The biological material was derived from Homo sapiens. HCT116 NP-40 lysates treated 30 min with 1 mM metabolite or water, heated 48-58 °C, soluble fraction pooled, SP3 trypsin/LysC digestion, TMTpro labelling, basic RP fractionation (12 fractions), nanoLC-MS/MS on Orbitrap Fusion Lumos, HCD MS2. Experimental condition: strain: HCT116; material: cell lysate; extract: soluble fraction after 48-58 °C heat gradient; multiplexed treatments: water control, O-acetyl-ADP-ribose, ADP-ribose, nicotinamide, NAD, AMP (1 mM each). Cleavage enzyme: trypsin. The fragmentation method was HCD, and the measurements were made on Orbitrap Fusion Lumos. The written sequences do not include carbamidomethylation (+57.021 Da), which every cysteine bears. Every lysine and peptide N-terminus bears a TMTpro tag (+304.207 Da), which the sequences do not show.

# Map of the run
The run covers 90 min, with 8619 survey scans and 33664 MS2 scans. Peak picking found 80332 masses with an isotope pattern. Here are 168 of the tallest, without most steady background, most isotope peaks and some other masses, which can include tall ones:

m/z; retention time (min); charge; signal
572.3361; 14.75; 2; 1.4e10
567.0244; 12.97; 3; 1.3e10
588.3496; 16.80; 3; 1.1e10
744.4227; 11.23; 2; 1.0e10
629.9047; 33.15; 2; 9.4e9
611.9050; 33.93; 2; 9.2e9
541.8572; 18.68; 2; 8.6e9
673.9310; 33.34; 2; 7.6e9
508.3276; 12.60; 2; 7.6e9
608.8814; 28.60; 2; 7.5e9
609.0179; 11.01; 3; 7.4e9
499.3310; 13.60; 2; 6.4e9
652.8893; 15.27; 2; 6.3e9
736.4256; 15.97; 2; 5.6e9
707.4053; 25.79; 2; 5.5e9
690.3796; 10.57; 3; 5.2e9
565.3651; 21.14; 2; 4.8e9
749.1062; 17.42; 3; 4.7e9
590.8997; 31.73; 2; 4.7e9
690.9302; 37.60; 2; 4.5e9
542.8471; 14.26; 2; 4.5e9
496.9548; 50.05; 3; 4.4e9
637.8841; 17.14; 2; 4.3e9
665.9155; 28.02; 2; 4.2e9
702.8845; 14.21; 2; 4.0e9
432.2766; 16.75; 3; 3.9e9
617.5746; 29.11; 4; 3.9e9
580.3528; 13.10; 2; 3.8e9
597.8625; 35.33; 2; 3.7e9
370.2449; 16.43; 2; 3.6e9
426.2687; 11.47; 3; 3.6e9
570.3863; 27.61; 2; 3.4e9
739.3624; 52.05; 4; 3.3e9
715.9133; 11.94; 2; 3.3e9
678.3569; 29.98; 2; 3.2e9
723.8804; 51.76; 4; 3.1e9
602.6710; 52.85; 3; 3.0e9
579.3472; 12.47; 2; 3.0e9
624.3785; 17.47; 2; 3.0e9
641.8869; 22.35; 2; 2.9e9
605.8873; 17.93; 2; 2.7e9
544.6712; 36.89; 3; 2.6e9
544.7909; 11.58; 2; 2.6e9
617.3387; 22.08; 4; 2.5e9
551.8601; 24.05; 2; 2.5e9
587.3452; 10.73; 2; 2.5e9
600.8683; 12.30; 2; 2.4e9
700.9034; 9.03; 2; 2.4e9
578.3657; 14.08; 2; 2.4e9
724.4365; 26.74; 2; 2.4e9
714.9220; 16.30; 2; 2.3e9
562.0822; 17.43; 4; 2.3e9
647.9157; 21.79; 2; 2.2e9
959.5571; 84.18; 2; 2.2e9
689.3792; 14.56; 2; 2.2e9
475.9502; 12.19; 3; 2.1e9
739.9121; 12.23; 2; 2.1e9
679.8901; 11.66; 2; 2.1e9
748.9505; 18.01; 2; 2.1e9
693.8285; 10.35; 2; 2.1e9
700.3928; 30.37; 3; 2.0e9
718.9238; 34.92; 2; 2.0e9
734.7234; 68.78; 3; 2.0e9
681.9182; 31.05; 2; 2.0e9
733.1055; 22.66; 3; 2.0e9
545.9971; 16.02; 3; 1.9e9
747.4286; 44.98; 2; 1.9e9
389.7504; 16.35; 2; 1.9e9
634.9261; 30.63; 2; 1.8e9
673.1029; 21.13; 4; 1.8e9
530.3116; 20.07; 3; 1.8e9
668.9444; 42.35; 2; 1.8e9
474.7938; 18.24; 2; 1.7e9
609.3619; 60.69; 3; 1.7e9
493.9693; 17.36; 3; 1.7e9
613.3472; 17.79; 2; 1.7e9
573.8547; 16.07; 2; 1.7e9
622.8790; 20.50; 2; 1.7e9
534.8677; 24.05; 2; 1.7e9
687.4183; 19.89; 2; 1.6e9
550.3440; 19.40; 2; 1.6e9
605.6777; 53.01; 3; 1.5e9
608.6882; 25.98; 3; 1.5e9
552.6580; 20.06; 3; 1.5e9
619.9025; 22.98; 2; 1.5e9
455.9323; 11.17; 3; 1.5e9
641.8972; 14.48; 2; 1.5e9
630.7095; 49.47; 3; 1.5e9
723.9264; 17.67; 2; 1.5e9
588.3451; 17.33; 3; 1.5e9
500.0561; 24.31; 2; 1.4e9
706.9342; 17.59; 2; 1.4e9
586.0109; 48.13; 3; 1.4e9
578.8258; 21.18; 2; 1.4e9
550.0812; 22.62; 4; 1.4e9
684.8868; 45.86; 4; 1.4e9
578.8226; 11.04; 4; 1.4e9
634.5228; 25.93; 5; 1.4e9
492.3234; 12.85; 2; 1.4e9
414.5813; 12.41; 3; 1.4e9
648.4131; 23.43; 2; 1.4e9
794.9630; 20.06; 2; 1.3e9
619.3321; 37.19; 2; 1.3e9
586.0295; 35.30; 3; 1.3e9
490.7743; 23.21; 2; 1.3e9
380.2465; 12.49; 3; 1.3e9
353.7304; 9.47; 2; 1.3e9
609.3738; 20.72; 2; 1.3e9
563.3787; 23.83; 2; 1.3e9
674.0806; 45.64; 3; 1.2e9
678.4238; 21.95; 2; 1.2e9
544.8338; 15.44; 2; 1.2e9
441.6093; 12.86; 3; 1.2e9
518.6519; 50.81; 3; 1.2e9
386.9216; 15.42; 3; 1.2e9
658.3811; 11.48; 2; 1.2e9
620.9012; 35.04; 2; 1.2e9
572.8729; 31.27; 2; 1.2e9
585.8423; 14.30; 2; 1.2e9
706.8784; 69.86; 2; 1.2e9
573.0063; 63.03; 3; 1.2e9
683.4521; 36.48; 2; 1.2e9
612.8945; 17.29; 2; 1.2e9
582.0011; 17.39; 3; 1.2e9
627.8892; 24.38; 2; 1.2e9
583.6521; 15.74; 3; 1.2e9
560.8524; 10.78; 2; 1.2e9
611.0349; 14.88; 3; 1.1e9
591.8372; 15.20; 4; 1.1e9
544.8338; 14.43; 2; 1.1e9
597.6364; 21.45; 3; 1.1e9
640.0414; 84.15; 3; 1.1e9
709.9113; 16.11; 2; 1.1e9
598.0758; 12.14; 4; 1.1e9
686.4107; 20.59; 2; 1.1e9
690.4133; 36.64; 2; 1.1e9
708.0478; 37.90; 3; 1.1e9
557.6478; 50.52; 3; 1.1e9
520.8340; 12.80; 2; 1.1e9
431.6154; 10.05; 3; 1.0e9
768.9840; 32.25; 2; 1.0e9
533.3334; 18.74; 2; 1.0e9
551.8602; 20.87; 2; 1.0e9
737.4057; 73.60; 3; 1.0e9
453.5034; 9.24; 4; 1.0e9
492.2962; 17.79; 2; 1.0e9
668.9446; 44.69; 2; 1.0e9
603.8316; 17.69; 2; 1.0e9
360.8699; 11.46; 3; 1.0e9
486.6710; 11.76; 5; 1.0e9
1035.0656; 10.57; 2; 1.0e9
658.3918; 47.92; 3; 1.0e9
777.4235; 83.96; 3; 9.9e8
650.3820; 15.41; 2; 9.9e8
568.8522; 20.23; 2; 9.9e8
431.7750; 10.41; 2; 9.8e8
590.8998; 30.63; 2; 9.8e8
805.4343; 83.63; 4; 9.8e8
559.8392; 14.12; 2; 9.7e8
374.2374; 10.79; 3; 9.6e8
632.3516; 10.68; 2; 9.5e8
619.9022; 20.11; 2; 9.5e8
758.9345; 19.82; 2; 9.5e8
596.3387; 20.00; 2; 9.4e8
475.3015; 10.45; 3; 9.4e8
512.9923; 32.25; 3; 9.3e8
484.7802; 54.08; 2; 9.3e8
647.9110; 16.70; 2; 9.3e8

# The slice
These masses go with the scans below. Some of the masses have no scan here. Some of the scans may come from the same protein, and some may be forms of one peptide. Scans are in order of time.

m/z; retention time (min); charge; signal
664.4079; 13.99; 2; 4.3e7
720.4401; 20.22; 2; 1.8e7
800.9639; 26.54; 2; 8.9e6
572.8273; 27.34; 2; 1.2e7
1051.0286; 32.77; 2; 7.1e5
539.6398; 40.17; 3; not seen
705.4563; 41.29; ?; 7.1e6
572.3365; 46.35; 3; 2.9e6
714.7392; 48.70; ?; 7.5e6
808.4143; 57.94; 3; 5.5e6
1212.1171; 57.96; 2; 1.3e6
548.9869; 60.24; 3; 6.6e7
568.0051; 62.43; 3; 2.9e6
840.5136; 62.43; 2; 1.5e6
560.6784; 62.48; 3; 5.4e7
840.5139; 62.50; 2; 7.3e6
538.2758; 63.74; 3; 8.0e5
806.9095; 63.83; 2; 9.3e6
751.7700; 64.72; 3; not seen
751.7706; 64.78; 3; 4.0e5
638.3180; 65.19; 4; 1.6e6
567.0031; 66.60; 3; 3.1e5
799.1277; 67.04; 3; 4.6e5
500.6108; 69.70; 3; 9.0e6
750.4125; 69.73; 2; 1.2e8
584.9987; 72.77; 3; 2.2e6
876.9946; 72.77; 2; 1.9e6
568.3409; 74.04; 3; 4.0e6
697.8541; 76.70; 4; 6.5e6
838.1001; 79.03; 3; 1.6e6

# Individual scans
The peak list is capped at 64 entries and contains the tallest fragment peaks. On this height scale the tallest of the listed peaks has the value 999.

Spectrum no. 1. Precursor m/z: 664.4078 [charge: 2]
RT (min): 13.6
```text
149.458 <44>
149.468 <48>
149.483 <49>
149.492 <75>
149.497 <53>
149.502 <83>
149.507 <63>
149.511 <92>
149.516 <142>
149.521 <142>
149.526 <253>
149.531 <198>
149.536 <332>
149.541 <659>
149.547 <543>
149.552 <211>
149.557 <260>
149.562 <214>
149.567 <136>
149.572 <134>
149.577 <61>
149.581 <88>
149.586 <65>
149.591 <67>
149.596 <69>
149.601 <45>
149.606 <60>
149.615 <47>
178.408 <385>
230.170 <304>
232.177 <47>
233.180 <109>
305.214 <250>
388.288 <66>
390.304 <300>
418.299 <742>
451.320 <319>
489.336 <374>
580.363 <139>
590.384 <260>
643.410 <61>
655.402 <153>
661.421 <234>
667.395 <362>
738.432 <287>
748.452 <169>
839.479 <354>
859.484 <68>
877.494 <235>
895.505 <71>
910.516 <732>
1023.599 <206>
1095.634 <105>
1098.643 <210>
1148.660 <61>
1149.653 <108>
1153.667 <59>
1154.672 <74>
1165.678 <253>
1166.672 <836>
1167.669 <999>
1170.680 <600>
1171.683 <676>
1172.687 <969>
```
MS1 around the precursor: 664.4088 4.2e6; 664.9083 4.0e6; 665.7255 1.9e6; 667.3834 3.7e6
Marked peaks: 451.320 y1 | 580.363 y2 | 667.395 y3 | 738.432 y4 | 839.479 y5 | 910.516 y6 | 418.299 b1 | 489.336 b2 | 590.384 b3 | 661.421 b4 | 748.452 b5 | 877.494 b6 | 643.410 b4-H2O | 859.484 b6-H2O | 390.304 a1 | 655.402 p-H2O^2 | 305.214 whole tag
ID: LATASEK (50%); else IATASEK (50%)
Leucine and isoleucine cannot be told apart here.
Protein: WD repeat domain phosphoinositide-interacting protein 2 (WIPI2, Q9Y4P8) (or a close relative)

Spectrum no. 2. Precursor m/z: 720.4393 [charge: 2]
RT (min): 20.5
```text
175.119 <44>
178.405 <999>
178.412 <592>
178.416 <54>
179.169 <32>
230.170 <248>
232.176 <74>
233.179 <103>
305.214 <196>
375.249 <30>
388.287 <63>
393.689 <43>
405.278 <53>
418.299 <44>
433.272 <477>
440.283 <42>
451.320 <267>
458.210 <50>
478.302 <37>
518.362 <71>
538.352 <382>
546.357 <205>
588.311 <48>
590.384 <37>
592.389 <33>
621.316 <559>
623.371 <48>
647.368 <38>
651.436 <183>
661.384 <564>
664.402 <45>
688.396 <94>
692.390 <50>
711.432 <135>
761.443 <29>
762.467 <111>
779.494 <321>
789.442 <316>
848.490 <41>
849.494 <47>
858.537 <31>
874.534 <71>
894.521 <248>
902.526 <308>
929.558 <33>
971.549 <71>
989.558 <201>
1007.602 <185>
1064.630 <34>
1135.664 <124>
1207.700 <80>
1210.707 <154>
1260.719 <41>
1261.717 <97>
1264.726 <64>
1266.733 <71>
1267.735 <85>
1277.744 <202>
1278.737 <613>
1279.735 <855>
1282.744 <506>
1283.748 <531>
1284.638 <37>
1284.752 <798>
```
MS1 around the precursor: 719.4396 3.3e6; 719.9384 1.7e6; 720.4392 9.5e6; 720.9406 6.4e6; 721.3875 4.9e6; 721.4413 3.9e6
Marked peaks: 451.320 y1 | 538.352 y2 | 651.436 y3 | 779.494 y4 | 894.521 y5 | 1007.602 y6 | 433.272 b1 | 546.357 b2 | 661.384 b3 | 789.442 b4 | 902.526 b5 | 989.558 b6 | 762.467 y4-NH3 | 971.549 b6-H2O | 405.278 a1 | 518.362 a2 | 761.443 a4 | 874.534 a5 | 711.432 p-H2O^2 | 305.214 whole tag
ID: QIDQLSK (99%)
Protein: Thyroid receptor-interacting protein 11 (TRIP11, Q15643)

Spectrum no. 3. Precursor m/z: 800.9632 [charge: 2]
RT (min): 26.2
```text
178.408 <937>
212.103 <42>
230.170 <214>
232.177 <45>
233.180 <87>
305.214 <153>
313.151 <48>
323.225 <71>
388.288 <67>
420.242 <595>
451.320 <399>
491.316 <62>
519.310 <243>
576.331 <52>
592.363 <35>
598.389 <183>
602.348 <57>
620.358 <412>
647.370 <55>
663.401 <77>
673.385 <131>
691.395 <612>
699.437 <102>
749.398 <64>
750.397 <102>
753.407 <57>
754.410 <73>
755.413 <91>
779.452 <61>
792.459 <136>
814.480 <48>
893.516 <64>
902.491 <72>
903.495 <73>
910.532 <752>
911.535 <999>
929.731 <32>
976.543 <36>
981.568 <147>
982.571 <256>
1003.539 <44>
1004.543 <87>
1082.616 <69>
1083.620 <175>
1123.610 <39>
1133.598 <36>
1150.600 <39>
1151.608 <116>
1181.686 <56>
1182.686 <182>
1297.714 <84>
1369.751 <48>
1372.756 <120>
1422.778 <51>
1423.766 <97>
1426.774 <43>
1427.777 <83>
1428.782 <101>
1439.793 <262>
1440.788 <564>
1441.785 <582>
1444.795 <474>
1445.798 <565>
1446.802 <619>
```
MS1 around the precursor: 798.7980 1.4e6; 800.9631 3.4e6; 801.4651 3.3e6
Marked peaks: 451.320 y1 | 598.389 y2 | 699.437 y3 | 910.532 y5 | 981.568 y6 | 1082.616 y7 | 1181.686 y8 | 420.242 b1 | 519.310 b2 | 620.358 b3 | 691.395 b4 | 902.491 b6 | 1003.539 b7 | 1150.600 b8 | 602.348 b3-H2O | 673.385 b4-H2O | 491.316 a2 | 592.363 a3 | 663.401 a4 | 313.151 PNT internal | 305.214 whole tag | 903.495 b6 M+1
ID: DVTAPNTFK (99%)
Protein: Ras-related protein Rab-7a (RAB7A, P51149)

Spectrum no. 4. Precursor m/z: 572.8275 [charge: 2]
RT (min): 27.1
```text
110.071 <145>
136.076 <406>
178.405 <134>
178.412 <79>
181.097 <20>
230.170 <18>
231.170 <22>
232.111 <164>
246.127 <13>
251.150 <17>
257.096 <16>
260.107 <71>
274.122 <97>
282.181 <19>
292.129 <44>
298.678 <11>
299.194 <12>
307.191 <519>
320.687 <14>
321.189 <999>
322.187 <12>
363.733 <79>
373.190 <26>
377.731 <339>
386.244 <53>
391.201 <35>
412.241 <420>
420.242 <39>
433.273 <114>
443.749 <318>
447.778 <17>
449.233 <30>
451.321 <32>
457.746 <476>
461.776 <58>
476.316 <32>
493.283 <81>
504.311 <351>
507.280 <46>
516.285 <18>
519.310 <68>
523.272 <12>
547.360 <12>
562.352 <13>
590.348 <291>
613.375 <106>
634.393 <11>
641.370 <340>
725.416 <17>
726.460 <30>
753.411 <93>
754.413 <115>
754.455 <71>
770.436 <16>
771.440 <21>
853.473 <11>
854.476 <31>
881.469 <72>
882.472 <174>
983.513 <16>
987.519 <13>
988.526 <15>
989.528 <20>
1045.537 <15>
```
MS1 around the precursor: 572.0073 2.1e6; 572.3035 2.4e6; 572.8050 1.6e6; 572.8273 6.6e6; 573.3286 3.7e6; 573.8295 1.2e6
Marked peaks: 231.170 y2 | 391.201 y3 | 433.273 b1 | 504.311 b2 | 641.370 b3 | 754.455 b4 | 377.731 b4^2 | 457.746 b5^2 | 507.280 b6^2 | 373.190 y3-H2O | 449.233 b5-NH3^2 | 476.316 a2 | 613.375 a3 | 726.460 a4 | 322.187 AHL internal | 110.071 Imm-H
ID: QAHLCVL (98%)
Protein: Small ribosomal subunit protein eS12 (RPS12, P25398)

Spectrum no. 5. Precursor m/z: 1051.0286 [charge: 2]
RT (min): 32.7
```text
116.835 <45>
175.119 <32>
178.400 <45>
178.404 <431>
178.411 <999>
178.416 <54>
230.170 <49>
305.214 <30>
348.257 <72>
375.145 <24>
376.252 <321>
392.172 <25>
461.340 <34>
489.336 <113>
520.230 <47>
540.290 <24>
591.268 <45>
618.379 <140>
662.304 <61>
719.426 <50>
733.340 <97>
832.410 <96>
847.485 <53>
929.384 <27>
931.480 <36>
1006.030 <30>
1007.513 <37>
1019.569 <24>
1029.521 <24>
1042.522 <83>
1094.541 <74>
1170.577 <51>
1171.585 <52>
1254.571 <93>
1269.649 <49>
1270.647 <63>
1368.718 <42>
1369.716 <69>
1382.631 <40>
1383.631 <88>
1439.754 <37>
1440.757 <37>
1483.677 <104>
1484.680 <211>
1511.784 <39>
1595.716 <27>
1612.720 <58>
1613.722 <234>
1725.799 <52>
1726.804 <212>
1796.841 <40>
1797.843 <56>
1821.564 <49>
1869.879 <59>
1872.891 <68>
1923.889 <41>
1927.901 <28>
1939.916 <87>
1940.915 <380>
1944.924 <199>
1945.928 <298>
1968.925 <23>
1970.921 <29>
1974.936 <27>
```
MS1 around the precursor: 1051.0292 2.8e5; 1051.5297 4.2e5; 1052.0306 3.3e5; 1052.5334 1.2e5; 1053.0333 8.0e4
Marked peaks: 175.119 y1 | 392.172 y3 | 520.230 y4 | 591.268 y5 | 662.304 y6 | 733.340 y7 | 832.410 y8 | 931.480 y9 | 1094.541 y10 | 1254.571 y11 | 1382.631 y12 | 1483.677 y13 | 1612.720 y14 | 1725.799 y15 | 376.252 b1 | 489.336 b2 | 618.379 b3 | 719.426 b4 | 847.485 b5 | 1007.513 b6 | 1170.577 b7 | 1269.649 b8 | 1368.718 b9 | 1439.754 b10 | 375.145 y3-NH3 | 348.257 a1 | 461.340 a2 | 1042.522 p-NH3^2 | 305.214 whole tag | 1171.585 b7 M+1 | 1270.647 b8 M+1 | 1369.716 b9 M+1 | 1440.757 b10 M+1
ID: AIETQCYVVAAAQCGR (99%)
Protein: Deaminated glutathione amidase (NIT1, Q86X76)

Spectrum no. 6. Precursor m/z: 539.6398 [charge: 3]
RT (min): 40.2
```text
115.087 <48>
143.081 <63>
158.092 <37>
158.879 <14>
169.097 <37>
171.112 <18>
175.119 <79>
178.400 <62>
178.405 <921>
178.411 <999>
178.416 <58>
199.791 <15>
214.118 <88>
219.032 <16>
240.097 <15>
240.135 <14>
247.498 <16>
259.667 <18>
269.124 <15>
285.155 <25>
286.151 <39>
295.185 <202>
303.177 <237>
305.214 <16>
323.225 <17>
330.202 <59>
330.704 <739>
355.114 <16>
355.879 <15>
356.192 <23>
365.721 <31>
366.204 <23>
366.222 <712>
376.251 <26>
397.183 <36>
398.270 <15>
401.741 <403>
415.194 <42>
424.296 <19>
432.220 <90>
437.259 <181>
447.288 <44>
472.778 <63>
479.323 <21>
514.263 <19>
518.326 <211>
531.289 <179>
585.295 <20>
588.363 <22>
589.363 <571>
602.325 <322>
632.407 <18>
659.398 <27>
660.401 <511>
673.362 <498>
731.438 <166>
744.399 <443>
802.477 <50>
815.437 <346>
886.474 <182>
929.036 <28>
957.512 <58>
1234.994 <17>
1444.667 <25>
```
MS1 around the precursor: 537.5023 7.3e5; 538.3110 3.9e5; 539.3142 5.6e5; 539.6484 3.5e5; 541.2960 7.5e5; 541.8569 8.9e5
Marked peaks: 175.119 y1 | 303.177 y2 | 432.220 y3 | 531.289 y4 | 602.325 y5 | 673.362 y6 | 744.399 y7 | 815.437 y8 | 886.474 y9 | 957.512 y10 | 376.251 b1 | 447.288 b2 | 518.326 b3 | 589.363 b4 | 660.401 b5 | 731.438 b6 | 802.477 b7 | 158.092 y1-NH3 | 286.151 y2-NH3 | 415.194 y3-NH3 | 514.263 y4-NH3 | 585.295 y5-NH3 | 632.407 a5 | 115.087 AA-CO internal | 143.081 AA internal | 171.112 AV internal | 214.118 AAA internal | 285.155 AAAA internal | 305.214 whole tag
ID: AAAAAAAAAAAVEQR (99%)
Protein: Probable E3 ubiquitin-protein ligase IRF2BPL (IRF2BPL, Q9H1B7)

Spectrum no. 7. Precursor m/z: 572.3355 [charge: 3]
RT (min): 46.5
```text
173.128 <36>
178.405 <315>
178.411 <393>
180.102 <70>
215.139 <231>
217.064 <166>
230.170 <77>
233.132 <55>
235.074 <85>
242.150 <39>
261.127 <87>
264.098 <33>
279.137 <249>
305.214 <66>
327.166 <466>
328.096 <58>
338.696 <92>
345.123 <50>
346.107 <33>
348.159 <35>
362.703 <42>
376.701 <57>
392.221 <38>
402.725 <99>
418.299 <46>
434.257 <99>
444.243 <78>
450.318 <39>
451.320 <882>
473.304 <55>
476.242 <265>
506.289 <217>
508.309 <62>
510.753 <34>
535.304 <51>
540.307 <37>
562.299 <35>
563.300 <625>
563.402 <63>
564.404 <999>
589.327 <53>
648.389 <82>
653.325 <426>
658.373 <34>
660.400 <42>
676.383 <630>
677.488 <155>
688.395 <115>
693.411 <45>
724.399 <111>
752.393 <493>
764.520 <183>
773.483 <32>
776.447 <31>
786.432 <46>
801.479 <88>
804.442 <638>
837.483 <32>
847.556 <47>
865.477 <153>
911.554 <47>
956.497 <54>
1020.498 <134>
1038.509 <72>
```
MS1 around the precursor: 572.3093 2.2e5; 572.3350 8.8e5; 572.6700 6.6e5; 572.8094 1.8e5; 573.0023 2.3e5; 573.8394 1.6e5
Marked peaks: 451.320 y1 | 564.404 y2 | 677.488 y3 | 764.520 y4 | 911.554 y5 | 434.257 b1 | 563.300 b2 | 676.383 b3 | 804.442 b4 | 1038.509 b6 | 847.556 y5-CH4SO | 658.373 b3-H2O | 786.432 b4-H2O | 1020.498 b6-H2O | 535.304 a2 | 648.389 a3 | 776.447 a4 | 217.064 M[Oxidation]S-H2O internal | 235.074 M[Oxidation]S internal | 242.150 LQ internal | 348.159 M[Oxidation]SL internal | 305.214 whole tag
ID: EELQM[Oxidation]SLLK (99%)
Protein: Thyroid receptor-interacting protein 11 (TRIP11, Q15643)

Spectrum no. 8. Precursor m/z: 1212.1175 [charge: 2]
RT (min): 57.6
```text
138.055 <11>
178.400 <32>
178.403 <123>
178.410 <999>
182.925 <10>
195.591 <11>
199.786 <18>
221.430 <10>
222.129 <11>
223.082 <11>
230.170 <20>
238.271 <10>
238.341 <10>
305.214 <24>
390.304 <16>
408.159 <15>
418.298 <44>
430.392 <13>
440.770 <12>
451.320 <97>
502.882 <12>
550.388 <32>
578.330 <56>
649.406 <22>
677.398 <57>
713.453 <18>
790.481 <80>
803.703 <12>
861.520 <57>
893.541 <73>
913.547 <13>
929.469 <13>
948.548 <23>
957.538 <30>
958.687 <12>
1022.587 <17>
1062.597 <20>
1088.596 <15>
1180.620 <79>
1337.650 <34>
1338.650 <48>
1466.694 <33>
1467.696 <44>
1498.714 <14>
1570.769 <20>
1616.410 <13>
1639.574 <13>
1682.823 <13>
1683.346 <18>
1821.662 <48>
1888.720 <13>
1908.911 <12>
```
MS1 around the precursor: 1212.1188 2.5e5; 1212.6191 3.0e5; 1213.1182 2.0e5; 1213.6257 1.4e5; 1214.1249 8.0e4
Marked peaks: 451.320 y1 | 550.388 y2 | 713.453 y3 | 957.538 y5 | 418.298 b1 | 578.330 b2 | 677.398 b3 | 790.481 b4 | 861.520 b5 | 948.548 b6 | 1062.597 b7 | 1337.650 b9 | 1466.694 b10 | 893.541 y5-CH4SO | 1022.587 y6-CH4SO | 1498.714 y10-CH4SO | 1908.911 b14-CH4SO | 390.304 a1 | 649.406 a3 | 408.159 PM[Oxidation]Y internal | 305.214 whole tag | 1338.650 b9 M+1 | 1467.696 b10 M+1
ID: LCVLASNCDEPM[Oxidation]YVK (98%)
Protein: Small ribosomal subunit protein eS12 (RPS12, P25398)

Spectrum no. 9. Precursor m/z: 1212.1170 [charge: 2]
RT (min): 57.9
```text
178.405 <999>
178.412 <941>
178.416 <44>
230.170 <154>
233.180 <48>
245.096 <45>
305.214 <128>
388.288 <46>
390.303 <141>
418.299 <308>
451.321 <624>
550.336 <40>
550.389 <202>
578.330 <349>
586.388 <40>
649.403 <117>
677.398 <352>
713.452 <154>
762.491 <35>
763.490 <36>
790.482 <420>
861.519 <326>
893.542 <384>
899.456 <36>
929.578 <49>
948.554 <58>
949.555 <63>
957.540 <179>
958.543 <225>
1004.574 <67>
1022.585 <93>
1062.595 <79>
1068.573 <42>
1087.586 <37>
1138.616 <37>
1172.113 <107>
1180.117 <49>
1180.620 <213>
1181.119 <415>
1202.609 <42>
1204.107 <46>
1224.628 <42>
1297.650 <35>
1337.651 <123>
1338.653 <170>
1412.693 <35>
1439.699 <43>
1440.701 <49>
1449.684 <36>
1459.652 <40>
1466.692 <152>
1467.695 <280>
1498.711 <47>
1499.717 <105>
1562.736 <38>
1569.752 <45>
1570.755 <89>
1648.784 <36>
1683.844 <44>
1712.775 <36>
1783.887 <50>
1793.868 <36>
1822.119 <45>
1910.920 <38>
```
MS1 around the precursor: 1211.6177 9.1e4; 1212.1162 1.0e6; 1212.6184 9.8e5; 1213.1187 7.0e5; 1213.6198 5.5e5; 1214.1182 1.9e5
Same precursor as scan 8 and at about the same time. The peaks in common include scan 8's b6, b7, b9, b10, y1, y2, y3 and y5.
Marked peaks: 451.321 y1 | 550.389 y2 | 713.452 y3 | 957.540 y5 | 418.299 b1 | 578.330 b2 | 677.398 b3 | 790.482 b4 | 861.519 b5 | 948.554 b6 | 1062.595 b7 | 1337.651 b9 | 1466.692 b10 | 893.542 y5-CH4SO | 1022.585 y6-CH4SO | 1068.573 y6-H2O | 1297.650 y8-CH4SO | 1498.711 y10-CH4SO | 1569.752 y11-CH4SO | 390.303 a1 | 550.336 a2 | 649.403 a3 | 762.491 a4 | 1180.117 p-CH4SO^2 | 305.214 whole tag | 949.555 b6 M+1 | 1338.653 b9 M+1
ID: LCVLASNCDEPM[Oxidation]YVK (98%)
Protein: Small ribosomal subunit protein eS12 (RPS12, P25398)

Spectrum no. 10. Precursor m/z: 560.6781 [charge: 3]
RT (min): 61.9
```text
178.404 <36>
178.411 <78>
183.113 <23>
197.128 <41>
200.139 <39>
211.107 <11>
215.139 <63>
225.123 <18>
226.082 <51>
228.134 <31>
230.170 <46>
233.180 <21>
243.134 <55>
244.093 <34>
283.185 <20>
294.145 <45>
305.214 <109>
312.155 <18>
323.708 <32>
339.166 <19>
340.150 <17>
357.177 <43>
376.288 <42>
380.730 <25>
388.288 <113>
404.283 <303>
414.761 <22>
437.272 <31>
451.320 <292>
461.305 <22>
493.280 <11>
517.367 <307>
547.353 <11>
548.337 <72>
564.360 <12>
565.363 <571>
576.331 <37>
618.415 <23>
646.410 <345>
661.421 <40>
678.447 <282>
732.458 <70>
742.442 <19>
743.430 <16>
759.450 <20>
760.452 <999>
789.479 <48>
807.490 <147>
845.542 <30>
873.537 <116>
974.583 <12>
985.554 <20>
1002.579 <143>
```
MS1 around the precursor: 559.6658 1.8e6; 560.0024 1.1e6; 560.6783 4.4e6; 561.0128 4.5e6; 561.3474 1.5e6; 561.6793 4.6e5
Marked peaks: 451.320 y1 | 565.363 y2 | 283.185 y2^2 | 678.447 y3 | 807.490 y4 | 404.283 b1 | 517.367 b2 | 646.410 b3 | 760.452 b4 | 873.537 b5 | 1002.579 b6 | 547.353 y2-H2O | 548.337 y2-NH3 | 661.421 y3-NH3 | 789.479 y4-H2O | 742.442 b4-H2O | 743.430 b4-NH3 | 985.554 b6-NH3 | 376.288 a1 | 618.415 a3 | 732.458 a4 | 845.542 a5 | 974.583 a6 | 200.139 NI-CO internal | 215.139 LE-CO internal | 225.123 LE-H2O internal | 226.082 EN-H2O internal | 228.134 NI internal | 243.134 LE internal | 244.093 EN internal | 339.166 LEN-H2O internal | 357.177 LEN internal | 305.214 whole tag
ID: VLENIELNK (99%)
Protein: Eukaryotic translation initiation factor 3 subunit L (EIF3L, Q9Y262)

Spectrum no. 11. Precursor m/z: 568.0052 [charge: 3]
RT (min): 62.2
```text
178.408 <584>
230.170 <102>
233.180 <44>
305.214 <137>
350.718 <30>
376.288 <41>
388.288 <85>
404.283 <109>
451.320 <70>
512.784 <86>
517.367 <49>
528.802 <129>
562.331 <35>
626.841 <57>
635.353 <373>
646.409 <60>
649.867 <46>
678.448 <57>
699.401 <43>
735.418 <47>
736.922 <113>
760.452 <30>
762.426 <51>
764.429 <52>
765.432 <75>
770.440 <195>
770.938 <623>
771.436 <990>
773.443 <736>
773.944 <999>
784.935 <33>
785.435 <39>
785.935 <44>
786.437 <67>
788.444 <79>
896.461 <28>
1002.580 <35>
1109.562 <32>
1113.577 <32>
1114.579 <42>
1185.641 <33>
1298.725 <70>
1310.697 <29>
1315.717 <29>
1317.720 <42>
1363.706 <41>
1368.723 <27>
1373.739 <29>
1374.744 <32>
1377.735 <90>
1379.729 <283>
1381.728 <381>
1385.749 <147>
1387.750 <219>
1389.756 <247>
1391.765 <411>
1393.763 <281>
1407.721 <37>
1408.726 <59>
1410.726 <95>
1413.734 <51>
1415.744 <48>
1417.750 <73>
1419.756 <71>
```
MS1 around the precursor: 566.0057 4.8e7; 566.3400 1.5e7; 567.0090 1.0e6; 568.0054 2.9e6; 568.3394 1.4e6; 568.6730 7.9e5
Marked peaks: 451.320 y1 | 678.448 y3 | 528.802 y6^2 | 1185.641 y7 | 1298.725 y8 | 649.867 y8^2 | 404.283 b1 | 517.367 b2 | 646.409 b3 | 760.452 b4 | 376.288 a1 | 562.331 p-NH3^3 | 305.214 whole tag
ID: VLENIELNK + a sodium ion in place of a proton (+21.982 Da) (site open) (40%)
Protein: Eukaryotic translation initiation factor 3 subunit L (EIF3L, Q9Y262), if the peptide is right

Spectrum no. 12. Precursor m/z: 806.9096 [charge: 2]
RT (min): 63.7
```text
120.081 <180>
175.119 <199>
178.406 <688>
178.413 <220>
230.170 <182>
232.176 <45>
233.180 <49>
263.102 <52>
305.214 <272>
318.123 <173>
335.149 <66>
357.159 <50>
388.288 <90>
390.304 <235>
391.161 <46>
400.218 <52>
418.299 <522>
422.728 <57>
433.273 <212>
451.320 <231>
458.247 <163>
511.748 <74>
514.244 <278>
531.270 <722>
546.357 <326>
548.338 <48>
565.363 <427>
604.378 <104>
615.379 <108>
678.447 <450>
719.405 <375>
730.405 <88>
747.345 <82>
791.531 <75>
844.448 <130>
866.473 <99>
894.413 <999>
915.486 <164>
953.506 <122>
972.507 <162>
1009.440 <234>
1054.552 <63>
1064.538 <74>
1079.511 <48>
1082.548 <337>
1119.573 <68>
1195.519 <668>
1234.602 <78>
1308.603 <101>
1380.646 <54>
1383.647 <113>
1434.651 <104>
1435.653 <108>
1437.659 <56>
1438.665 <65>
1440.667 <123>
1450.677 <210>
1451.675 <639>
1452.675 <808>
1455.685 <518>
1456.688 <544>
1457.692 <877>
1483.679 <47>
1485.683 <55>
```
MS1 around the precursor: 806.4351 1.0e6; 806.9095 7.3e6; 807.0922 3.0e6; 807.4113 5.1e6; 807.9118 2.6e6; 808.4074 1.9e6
Marked peaks: 175.119 y1 | 335.149 y2 | 531.270 y4 | 747.345 y6 | 894.413 y7 | 1009.440 y8 | 1195.519 y9 | 418.299 b1 | 604.378 b2 | 719.405 b3 | 866.473 b4 | 953.506 b5 | 1082.548 b6 | 318.123 y2-NH3 | 514.244 y4-NH3 | 1064.538 b6-H2O | 390.304 a1 | 1054.552 a6 | 357.159 PVC internal | 120.081 Imm-F | 305.214 whole tag
ID: IWDFSEPVCR (99%)
Protein: Probable E3 ubiquitin-protein ligase IRF2BPL (IRF2BPL, Q9H1B7)

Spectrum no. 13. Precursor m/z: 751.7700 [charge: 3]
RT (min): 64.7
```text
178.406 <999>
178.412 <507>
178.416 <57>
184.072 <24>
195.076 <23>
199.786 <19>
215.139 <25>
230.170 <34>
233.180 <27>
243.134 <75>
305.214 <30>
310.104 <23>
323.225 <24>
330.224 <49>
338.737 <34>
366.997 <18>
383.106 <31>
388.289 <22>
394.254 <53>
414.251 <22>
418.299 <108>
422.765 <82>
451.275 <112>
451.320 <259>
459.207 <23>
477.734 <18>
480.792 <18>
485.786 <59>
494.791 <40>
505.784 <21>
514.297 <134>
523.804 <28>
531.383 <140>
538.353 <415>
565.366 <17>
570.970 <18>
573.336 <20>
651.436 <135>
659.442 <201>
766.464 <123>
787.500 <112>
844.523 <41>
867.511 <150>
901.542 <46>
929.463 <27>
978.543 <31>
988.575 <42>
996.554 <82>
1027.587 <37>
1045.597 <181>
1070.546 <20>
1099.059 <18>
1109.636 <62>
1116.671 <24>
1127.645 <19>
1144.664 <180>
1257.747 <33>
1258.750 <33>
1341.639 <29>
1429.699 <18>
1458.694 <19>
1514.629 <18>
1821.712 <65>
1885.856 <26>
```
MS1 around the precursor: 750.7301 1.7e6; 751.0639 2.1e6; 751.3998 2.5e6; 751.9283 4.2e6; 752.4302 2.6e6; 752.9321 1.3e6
Marked peaks: 451.320 y1 | 538.353 y2 | 651.436 y3 | 766.464 y4 | 867.511 y5 | 996.554 y6 | 1109.636 y7 | 418.299 b1 | 531.383 b2 | 659.442 b3 | 787.500 b4 | 844.523 b5 | 901.542 b6 | 988.575 b7 | 1045.597 b8 | 1144.664 b9 | 1257.747 b10 | 978.543 y6-H2O | 1027.587 b8-H2O | 1127.645 b9-NH3 | 1116.671 a9 | 215.139 IE-CO internal | 243.134 IE internal | 459.207 IETD internal | 305.214 whole tag | 1258.750 b10 M+1
ID: LLQQGGSGVIETDLSK (99%)
Protein: Thyroid receptor-interacting protein 11 (TRIP11, Q15643)

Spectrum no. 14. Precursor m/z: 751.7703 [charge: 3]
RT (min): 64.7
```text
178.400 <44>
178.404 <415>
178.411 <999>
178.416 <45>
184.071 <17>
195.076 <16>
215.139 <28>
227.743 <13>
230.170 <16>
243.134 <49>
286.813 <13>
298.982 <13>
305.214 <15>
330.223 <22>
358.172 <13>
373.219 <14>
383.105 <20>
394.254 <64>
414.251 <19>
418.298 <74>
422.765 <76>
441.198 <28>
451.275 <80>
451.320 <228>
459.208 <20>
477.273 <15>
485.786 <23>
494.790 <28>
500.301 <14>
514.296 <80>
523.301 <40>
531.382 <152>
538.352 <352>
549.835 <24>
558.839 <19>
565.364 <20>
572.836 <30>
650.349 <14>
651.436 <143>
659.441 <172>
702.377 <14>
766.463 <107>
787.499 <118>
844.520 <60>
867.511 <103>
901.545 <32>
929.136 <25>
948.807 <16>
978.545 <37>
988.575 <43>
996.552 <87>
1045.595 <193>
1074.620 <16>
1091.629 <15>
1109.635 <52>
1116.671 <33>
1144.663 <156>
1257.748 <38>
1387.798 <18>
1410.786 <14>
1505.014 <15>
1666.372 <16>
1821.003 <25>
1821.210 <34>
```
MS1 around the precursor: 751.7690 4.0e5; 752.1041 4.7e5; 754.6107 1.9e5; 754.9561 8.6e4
Same precursor as scan 13 and at about the same time. The peaks in common include scan 13's b10, y1, y2, y3, y4, y5, y6 and y7.
Marked peaks: 451.320 y1 | 538.352 y2 | 651.436 y3 | 766.463 y4 | 867.511 y5 | 996.552 y6 | 1109.635 y7 | 418.298 b1 | 531.382 b2 | 659.441 b3 | 787.499 b4 | 844.520 b5 | 901.545 b6 | 988.575 b7 | 1045.595 b8 | 1144.663 b9 | 1257.748 b10 | 978.545 y6-H2O | 1091.629 y7-H2O | 1116.671 a9 | 215.139 IE-CO internal | 243.134 IE internal | 459.208 IETD internal | 305.214 whole tag
ID: LLQQGGSGVIETDLSK (99%)
Protein: Thyroid receptor-interacting protein 11 (TRIP11, Q15643)

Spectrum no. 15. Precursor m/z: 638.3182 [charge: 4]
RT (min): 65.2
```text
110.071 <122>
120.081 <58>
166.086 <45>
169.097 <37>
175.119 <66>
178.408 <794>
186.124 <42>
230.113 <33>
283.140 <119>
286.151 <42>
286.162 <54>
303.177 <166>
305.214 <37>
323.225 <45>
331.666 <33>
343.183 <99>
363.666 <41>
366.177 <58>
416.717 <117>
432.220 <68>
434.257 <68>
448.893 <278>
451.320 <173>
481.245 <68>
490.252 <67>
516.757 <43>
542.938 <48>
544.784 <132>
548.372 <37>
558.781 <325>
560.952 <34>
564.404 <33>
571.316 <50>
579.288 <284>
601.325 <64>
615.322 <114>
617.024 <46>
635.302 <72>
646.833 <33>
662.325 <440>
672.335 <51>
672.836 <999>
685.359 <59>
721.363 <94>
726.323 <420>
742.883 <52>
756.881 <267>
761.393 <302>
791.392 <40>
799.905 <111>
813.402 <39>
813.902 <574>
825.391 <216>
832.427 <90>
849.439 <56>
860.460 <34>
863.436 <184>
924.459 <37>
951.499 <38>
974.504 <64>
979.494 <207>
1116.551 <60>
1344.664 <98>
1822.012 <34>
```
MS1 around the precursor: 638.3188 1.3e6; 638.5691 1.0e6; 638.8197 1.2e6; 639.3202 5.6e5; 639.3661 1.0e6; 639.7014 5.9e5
Marked peaks: 175.119 y1 | 303.177 y2 | 432.220 y3 | 579.288 y4 | 726.323 y5 | 363.666 y5^2 | 825.391 y6 | 924.459 y7 | 434.257 b1 | 571.316 b2 | 286.162 b2^2 | 685.359 b3 | 343.183 b3^2 | 832.427 b4 | 416.717 b4^2 | 979.494 b5 | 490.252 b5^2 | 1116.551 b6 | 558.781 b6^2 | 615.322 b7^2 | 1344.664 b8 | 672.836 b8^2 | 448.893 b8^3 | 721.363 b9^2 | 481.245 b9^3 | 756.881 b10^2 | 813.902 b11^2 | 542.938 b11^3 | 863.436 b12^2 | 286.151 y2-NH3 | 662.325 y5-CH4SO | 331.666 y5-CH4SO^2 | 761.393 y6-CH4SO | 860.460 y7-CH4SO | 974.504 y8-CH4SO | 951.499 a5 | 169.097 PA internal | 283.140 PAN internal | 366.177 HLD internal | 110.071 Imm-H | 120.081 Imm-F | 305.214 whole tag
ID: EHNFFHLDPANVVM[Oxidation]FEQR (99%)
Protein: UDP-N-acetylhexosamine pyrophosphorylase-like protein 1 (UAP1L1, Q3KQV9)

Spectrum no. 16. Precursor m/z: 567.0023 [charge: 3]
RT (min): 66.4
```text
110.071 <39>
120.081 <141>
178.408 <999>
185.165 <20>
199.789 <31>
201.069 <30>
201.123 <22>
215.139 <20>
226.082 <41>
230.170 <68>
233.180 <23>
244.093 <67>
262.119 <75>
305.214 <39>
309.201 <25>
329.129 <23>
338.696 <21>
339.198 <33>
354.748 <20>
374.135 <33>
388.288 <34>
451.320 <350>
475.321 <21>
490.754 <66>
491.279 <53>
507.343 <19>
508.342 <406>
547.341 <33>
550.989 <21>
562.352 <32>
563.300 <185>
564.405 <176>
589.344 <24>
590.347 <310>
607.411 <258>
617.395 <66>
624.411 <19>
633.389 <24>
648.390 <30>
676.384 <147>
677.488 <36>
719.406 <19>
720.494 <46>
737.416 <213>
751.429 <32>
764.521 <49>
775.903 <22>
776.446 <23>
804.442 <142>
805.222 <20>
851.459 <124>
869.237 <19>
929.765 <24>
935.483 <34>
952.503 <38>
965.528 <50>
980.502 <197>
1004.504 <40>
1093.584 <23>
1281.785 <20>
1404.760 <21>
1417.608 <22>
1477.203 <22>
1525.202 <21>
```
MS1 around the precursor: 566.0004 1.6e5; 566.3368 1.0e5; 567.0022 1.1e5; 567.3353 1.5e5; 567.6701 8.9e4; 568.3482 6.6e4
Compared with scan 7, the neutral mass is about 16.00 Da lighter. Recurring here: that scan's b2, b3, b4, y1, y2, y3 and y4.
Marked peaks: 451.320 y1 | 564.405 y2 | 677.488 y3 | 764.521 y4 | 563.300 b2 | 676.384 b3 | 804.442 b4 | 935.483 b5 | 1004.504 b6-H2O | 648.390 a3 | 776.446 a4 | 305.214 whole tag
ID: EELQMSLLK (99%)
Protein: Thyroid receptor-interacting protein 11 (TRIP11, Q15643)

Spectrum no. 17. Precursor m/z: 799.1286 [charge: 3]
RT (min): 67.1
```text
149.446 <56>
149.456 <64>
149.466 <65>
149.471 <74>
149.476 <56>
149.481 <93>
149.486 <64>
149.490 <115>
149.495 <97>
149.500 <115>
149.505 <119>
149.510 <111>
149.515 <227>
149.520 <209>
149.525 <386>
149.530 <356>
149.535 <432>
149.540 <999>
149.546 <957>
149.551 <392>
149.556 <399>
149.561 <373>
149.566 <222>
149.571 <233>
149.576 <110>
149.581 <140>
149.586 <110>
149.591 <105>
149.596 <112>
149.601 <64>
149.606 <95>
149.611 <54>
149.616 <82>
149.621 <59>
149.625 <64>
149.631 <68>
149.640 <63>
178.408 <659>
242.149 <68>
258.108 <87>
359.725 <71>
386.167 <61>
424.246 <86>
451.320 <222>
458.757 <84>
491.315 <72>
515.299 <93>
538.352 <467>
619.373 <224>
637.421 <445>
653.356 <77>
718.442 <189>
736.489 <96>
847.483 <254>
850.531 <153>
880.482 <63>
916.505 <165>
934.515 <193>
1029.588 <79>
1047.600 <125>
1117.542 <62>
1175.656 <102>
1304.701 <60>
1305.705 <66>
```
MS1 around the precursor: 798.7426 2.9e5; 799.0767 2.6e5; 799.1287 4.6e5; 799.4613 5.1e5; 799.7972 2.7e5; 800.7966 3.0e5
Marked peaks: 451.320 y1 | 538.352 y2 | 637.421 y3 | 736.489 y4 | 850.531 y5 | 491.315 b2 | 619.373 b3 | 718.442 b4 | 847.483 b5 | 934.515 b6 | 1047.600 b7 | 1175.656 b8 | 1304.701 b9 | 916.505 b6-H2O | 1029.588 b7-H2O | 386.167 QEQ internal | 1305.705 b9 M+1
ID: SVQVESLQEQLNVVSK (99%)
Protein: Thyroid receptor-interacting protein 11 (TRIP11, Q15643)

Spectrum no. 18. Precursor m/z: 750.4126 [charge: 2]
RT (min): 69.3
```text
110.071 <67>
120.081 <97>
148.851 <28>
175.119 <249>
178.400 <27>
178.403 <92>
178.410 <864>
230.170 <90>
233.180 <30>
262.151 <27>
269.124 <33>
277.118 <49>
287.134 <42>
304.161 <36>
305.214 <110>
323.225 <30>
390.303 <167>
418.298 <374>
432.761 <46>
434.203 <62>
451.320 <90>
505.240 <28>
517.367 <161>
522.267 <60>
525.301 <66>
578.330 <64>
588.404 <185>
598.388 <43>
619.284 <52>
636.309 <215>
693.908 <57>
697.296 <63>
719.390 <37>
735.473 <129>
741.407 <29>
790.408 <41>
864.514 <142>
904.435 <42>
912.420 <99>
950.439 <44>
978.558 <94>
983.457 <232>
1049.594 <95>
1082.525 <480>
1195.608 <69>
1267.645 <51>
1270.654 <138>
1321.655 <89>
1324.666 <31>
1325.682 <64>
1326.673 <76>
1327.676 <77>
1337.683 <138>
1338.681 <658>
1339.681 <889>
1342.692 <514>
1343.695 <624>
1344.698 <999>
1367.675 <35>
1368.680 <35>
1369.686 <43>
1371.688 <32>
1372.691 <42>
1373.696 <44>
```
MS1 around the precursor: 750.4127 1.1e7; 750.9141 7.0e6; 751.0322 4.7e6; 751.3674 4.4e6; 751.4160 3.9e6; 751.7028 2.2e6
Marked peaks: 175.119 y1 | 304.161 y2 | 522.267 y4 | 636.309 y5 | 912.420 y7 | 983.457 y8 | 1082.525 y9 | 418.298 b1 | 517.367 b2 | 588.404 b3 | 735.473 b4 | 864.514 b5 | 978.558 b6 | 1049.594 b7 | 287.134 y2-NH3 | 434.203 y3-NH3 | 505.240 y4-NH3 | 619.284 y5-NH3 | 390.303 a1 | 741.407 p-H2O^2 | 120.081 Imm-F | 305.214 whole tag
ID: IVAFENAFER (99%)
Protein: General vesicular transport factor p115 (USO1, O60763)

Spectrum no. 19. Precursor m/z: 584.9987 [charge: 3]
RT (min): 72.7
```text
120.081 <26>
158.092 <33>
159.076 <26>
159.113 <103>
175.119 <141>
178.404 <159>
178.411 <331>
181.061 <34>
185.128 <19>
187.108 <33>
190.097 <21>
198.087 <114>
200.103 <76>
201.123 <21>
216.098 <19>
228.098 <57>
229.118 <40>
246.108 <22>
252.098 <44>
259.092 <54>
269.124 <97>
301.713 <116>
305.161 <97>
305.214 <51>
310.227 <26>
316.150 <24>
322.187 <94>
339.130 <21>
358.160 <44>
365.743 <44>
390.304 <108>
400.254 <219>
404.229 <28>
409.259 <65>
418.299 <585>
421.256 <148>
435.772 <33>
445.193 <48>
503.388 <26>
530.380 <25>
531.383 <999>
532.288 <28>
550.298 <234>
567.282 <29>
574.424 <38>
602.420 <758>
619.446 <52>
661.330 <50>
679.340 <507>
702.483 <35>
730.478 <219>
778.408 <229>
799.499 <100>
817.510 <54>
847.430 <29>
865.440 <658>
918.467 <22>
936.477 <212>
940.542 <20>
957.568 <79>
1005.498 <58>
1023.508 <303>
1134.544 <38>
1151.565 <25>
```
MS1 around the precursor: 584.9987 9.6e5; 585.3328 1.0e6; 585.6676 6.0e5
Marked peaks: 175.119 y1 | 322.187 y2 | 421.256 y3 | 550.298 y4 | 679.340 y5 | 778.408 y6 | 865.440 y7 | 936.477 y8 | 1023.508 y9 | 1151.565 y10 | 418.299 b1 | 531.383 b2 | 602.420 b3 | 730.478 b4 | 817.510 b5 | 158.092 y1-NH3 | 305.161 y2-NH3 | 404.229 y3-NH3 | 532.288 y4-H2O | 661.330 y5-H2O | 847.430 y7-H2O | 918.467 y8-H2O | 1005.498 y9-H2O | 1134.544 y10-NH3 | 567.282 y10-H2O^2 | 799.499 b5-H2O | 957.568 b7-H2O | 390.304 a1 | 503.388 a2 | 574.424 a3 | 702.483 a4 | 159.076 SA internal | 159.113 SV-CO internal | 185.128 LA internal | 187.108 SV internal | 198.087 QS-H2O internal | 200.103 AQ internal | 201.123 VE-CO internal | 216.098 QS internal | 228.098 SAS-H2O internal | 229.118 VE internal | 246.108 SAS internal | 259.092 EE internal | 316.150 SVE internal | 358.160 VEE internal | 445.193 SVEE internal | 120.081 Imm-F | 305.214 whole tag
ID: ILAQSASVEEVFR (99%)
Protein: Thyroid receptor-interacting protein 11 (TRIP11, Q15643)

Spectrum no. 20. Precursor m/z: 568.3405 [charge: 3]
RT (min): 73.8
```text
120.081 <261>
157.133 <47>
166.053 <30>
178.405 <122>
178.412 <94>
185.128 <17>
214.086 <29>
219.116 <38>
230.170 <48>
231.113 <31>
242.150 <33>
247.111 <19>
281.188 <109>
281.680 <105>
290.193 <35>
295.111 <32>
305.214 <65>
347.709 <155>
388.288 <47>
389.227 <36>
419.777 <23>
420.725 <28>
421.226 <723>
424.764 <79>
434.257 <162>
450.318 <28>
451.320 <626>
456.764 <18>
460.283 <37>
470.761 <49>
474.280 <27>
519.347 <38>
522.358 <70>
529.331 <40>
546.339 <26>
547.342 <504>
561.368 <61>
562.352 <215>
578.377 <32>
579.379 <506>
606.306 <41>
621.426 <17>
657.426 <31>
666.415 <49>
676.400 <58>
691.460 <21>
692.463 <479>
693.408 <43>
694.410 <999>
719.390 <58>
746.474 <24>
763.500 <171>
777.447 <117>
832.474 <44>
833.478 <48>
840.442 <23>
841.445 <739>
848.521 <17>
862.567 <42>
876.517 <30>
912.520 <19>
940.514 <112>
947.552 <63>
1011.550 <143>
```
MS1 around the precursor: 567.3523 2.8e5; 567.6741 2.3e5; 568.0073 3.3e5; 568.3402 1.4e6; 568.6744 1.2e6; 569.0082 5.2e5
Marked peaks: 451.320 y1 | 579.379 y2 | 290.193 y2^2 | 692.463 y3 | 763.500 y4 | 862.567 y5 | 434.257 b1 | 547.342 b2 | 694.410 b3 | 841.445 b4 | 940.514 b5 | 1011.550 b6 | 561.368 y2-H2O | 562.352 y2-NH3 | 281.680 y2-NH3^2 | 746.474 y4-NH3 | 529.331 b2-H2O | 676.400 b3-H2O | 777.447 b4-CH4SO | 876.517 b5-CH4SO | 947.552 b6-CH4SO | 519.347 a2 | 666.415 a3 | 912.520 a5 | 157.133 AL-CO internal | 185.128 AL internal | 219.116 M[Oxidation]V-CO internal | 242.150 LQ internal | 247.111 M[Oxidation]V internal | 295.111 FM[Oxidation] internal | 120.081 Imm-F | 305.214 whole tag
ID: EIFM[Oxidation]VALQK (99%)
Protein: Proteasome activator complex subunit 4 (PSME4, Q14997)

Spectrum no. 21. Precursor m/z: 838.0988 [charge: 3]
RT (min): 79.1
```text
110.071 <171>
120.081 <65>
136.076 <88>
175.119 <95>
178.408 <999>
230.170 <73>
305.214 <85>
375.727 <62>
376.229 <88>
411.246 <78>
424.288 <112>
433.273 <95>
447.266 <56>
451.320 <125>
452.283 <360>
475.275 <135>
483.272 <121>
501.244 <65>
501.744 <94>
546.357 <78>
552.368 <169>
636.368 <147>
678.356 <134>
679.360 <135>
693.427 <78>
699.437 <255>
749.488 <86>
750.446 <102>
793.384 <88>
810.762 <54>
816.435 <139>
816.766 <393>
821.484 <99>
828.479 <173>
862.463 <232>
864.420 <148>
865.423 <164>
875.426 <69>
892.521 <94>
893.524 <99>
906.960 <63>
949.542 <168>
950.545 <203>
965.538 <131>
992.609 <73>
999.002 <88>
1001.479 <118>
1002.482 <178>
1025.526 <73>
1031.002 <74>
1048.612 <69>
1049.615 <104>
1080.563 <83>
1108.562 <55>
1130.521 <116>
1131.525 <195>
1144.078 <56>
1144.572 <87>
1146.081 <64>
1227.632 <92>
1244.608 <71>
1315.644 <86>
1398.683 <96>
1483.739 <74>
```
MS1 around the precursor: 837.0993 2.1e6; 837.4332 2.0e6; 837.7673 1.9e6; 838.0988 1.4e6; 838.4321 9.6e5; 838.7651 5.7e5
Marked peaks: 451.320 y1 | 552.368 y2 | 699.437 y3 | 828.479 y4 | 965.538 y5 | 483.272 y5^2 | 1080.563 y6 | 1227.632 y7 | 1031.002 y14^2 | 452.283 b1 | 636.368 b3 | 862.463 b5 | 1025.526 b6 | 999.002 y14-CH4SO^2 | 1108.562 b7-CH4SO | 1483.739 b10-CH4SO | 424.288 a1 | 816.766 p-CH4SO^3 | 110.071 Imm-H | 120.081 Imm-F | 136.076 Imm-Y | 305.214 whole tag
ID: FPSPEYM[Oxidation]IFDHEFTK (99%)
Protein: General vesicular transport factor p115 (USO1, O60763)

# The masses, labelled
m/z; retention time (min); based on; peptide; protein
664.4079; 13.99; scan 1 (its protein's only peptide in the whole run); LATASEK (I or L uncertain); WIPI2 (or a close relative) (rests on one peptide)
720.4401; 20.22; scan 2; QIDQLSK; TRIP11
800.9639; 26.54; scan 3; DVTAPNTFK; RAB7A
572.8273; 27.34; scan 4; QAHLCVL; RPS12
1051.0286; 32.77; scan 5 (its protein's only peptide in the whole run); AIETQCYVVAAAQCGR; NIT1 (rests on one peptide)
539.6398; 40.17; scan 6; AAAAAAAAAAAVEQR; IRF2BPL
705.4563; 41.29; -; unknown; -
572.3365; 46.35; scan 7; EELQM[Oxidation]SLLK; TRIP11
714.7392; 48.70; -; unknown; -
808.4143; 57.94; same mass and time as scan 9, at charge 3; LCVLASNCDEPM[Oxidation]YVK; RPS12
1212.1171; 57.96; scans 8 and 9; LCVLASNCDEPM[Oxidation]YVK; RPS12
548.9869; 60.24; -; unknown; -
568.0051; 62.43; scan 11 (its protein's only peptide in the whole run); VLENIELNK, carrying a sodium ion in place of a proton (+21.982 Da) at an undetermined site (only a guess); EIF3L, if the peptide is right (rests on one peptide)
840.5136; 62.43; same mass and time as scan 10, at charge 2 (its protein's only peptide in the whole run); VLENIELNK; EIF3L (rests on one peptide)
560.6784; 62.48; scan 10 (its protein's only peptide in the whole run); VLENIELNK; EIF3L (rests on one peptide)
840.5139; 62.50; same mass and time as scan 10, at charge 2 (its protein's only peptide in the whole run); VLENIELNK; EIF3L (rests on one peptide)
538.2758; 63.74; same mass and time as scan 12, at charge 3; IWDFSEPVCR; IRF2BPL
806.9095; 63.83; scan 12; IWDFSEPVCR; IRF2BPL
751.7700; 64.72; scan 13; LLQQGGSGVIETDLSK; TRIP11
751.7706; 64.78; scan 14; LLQQGGSGVIETDLSK; TRIP11
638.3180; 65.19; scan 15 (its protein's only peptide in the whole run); EHNFFHLDPANVVM[Oxidation]FEQR; UAP1L1 (rests on one peptide)
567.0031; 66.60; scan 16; EELQMSLLK; TRIP11
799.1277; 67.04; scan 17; SVQVESLQEQLNVVSK; TRIP11
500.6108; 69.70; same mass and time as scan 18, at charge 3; IVAFENAFER; USO1
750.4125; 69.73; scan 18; IVAFENAFER; USO1
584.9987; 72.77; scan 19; ILAQSASVEEVFR; TRIP11
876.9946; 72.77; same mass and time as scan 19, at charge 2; ILAQSASVEEVFR; TRIP11
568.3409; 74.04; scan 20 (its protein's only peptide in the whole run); EIFM[Oxidation]VALQK; PSME4 (rests on one peptide)
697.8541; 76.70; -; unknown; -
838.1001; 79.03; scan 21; FPSPEYM[Oxidation]IFDHEFTK; USO1

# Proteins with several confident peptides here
- Scans 2, 7, 13, 14, 16, 17 and 19: 5 peptides of Thyroid receptor-interacting protein 11 (TRIP11, Q15643). These scans cover residues 271-286, 377-389, 439-447, 1045-1051 and 1635-1650 of its 1979 residues.
- Scans 4, 8 and 9: 2 peptides of Small ribosomal subunit protein eS12 (RPS12, P25398). These scans cover residues 46-63 of its 132 residues.
- Scans 6 and 12: 2 peptides of Probable E3 ubiquitin-protein ligase IRF2BPL (IRF2BPL, Q9H1B7). These scans cover residues 27-36 and 154-168 of its 796 residues.
- Scans 18 and 21: 2 peptides of General vesicular transport factor p115 (USO1, O60763). These scans cover residues 203-212 and 601-615 of its 962 residues.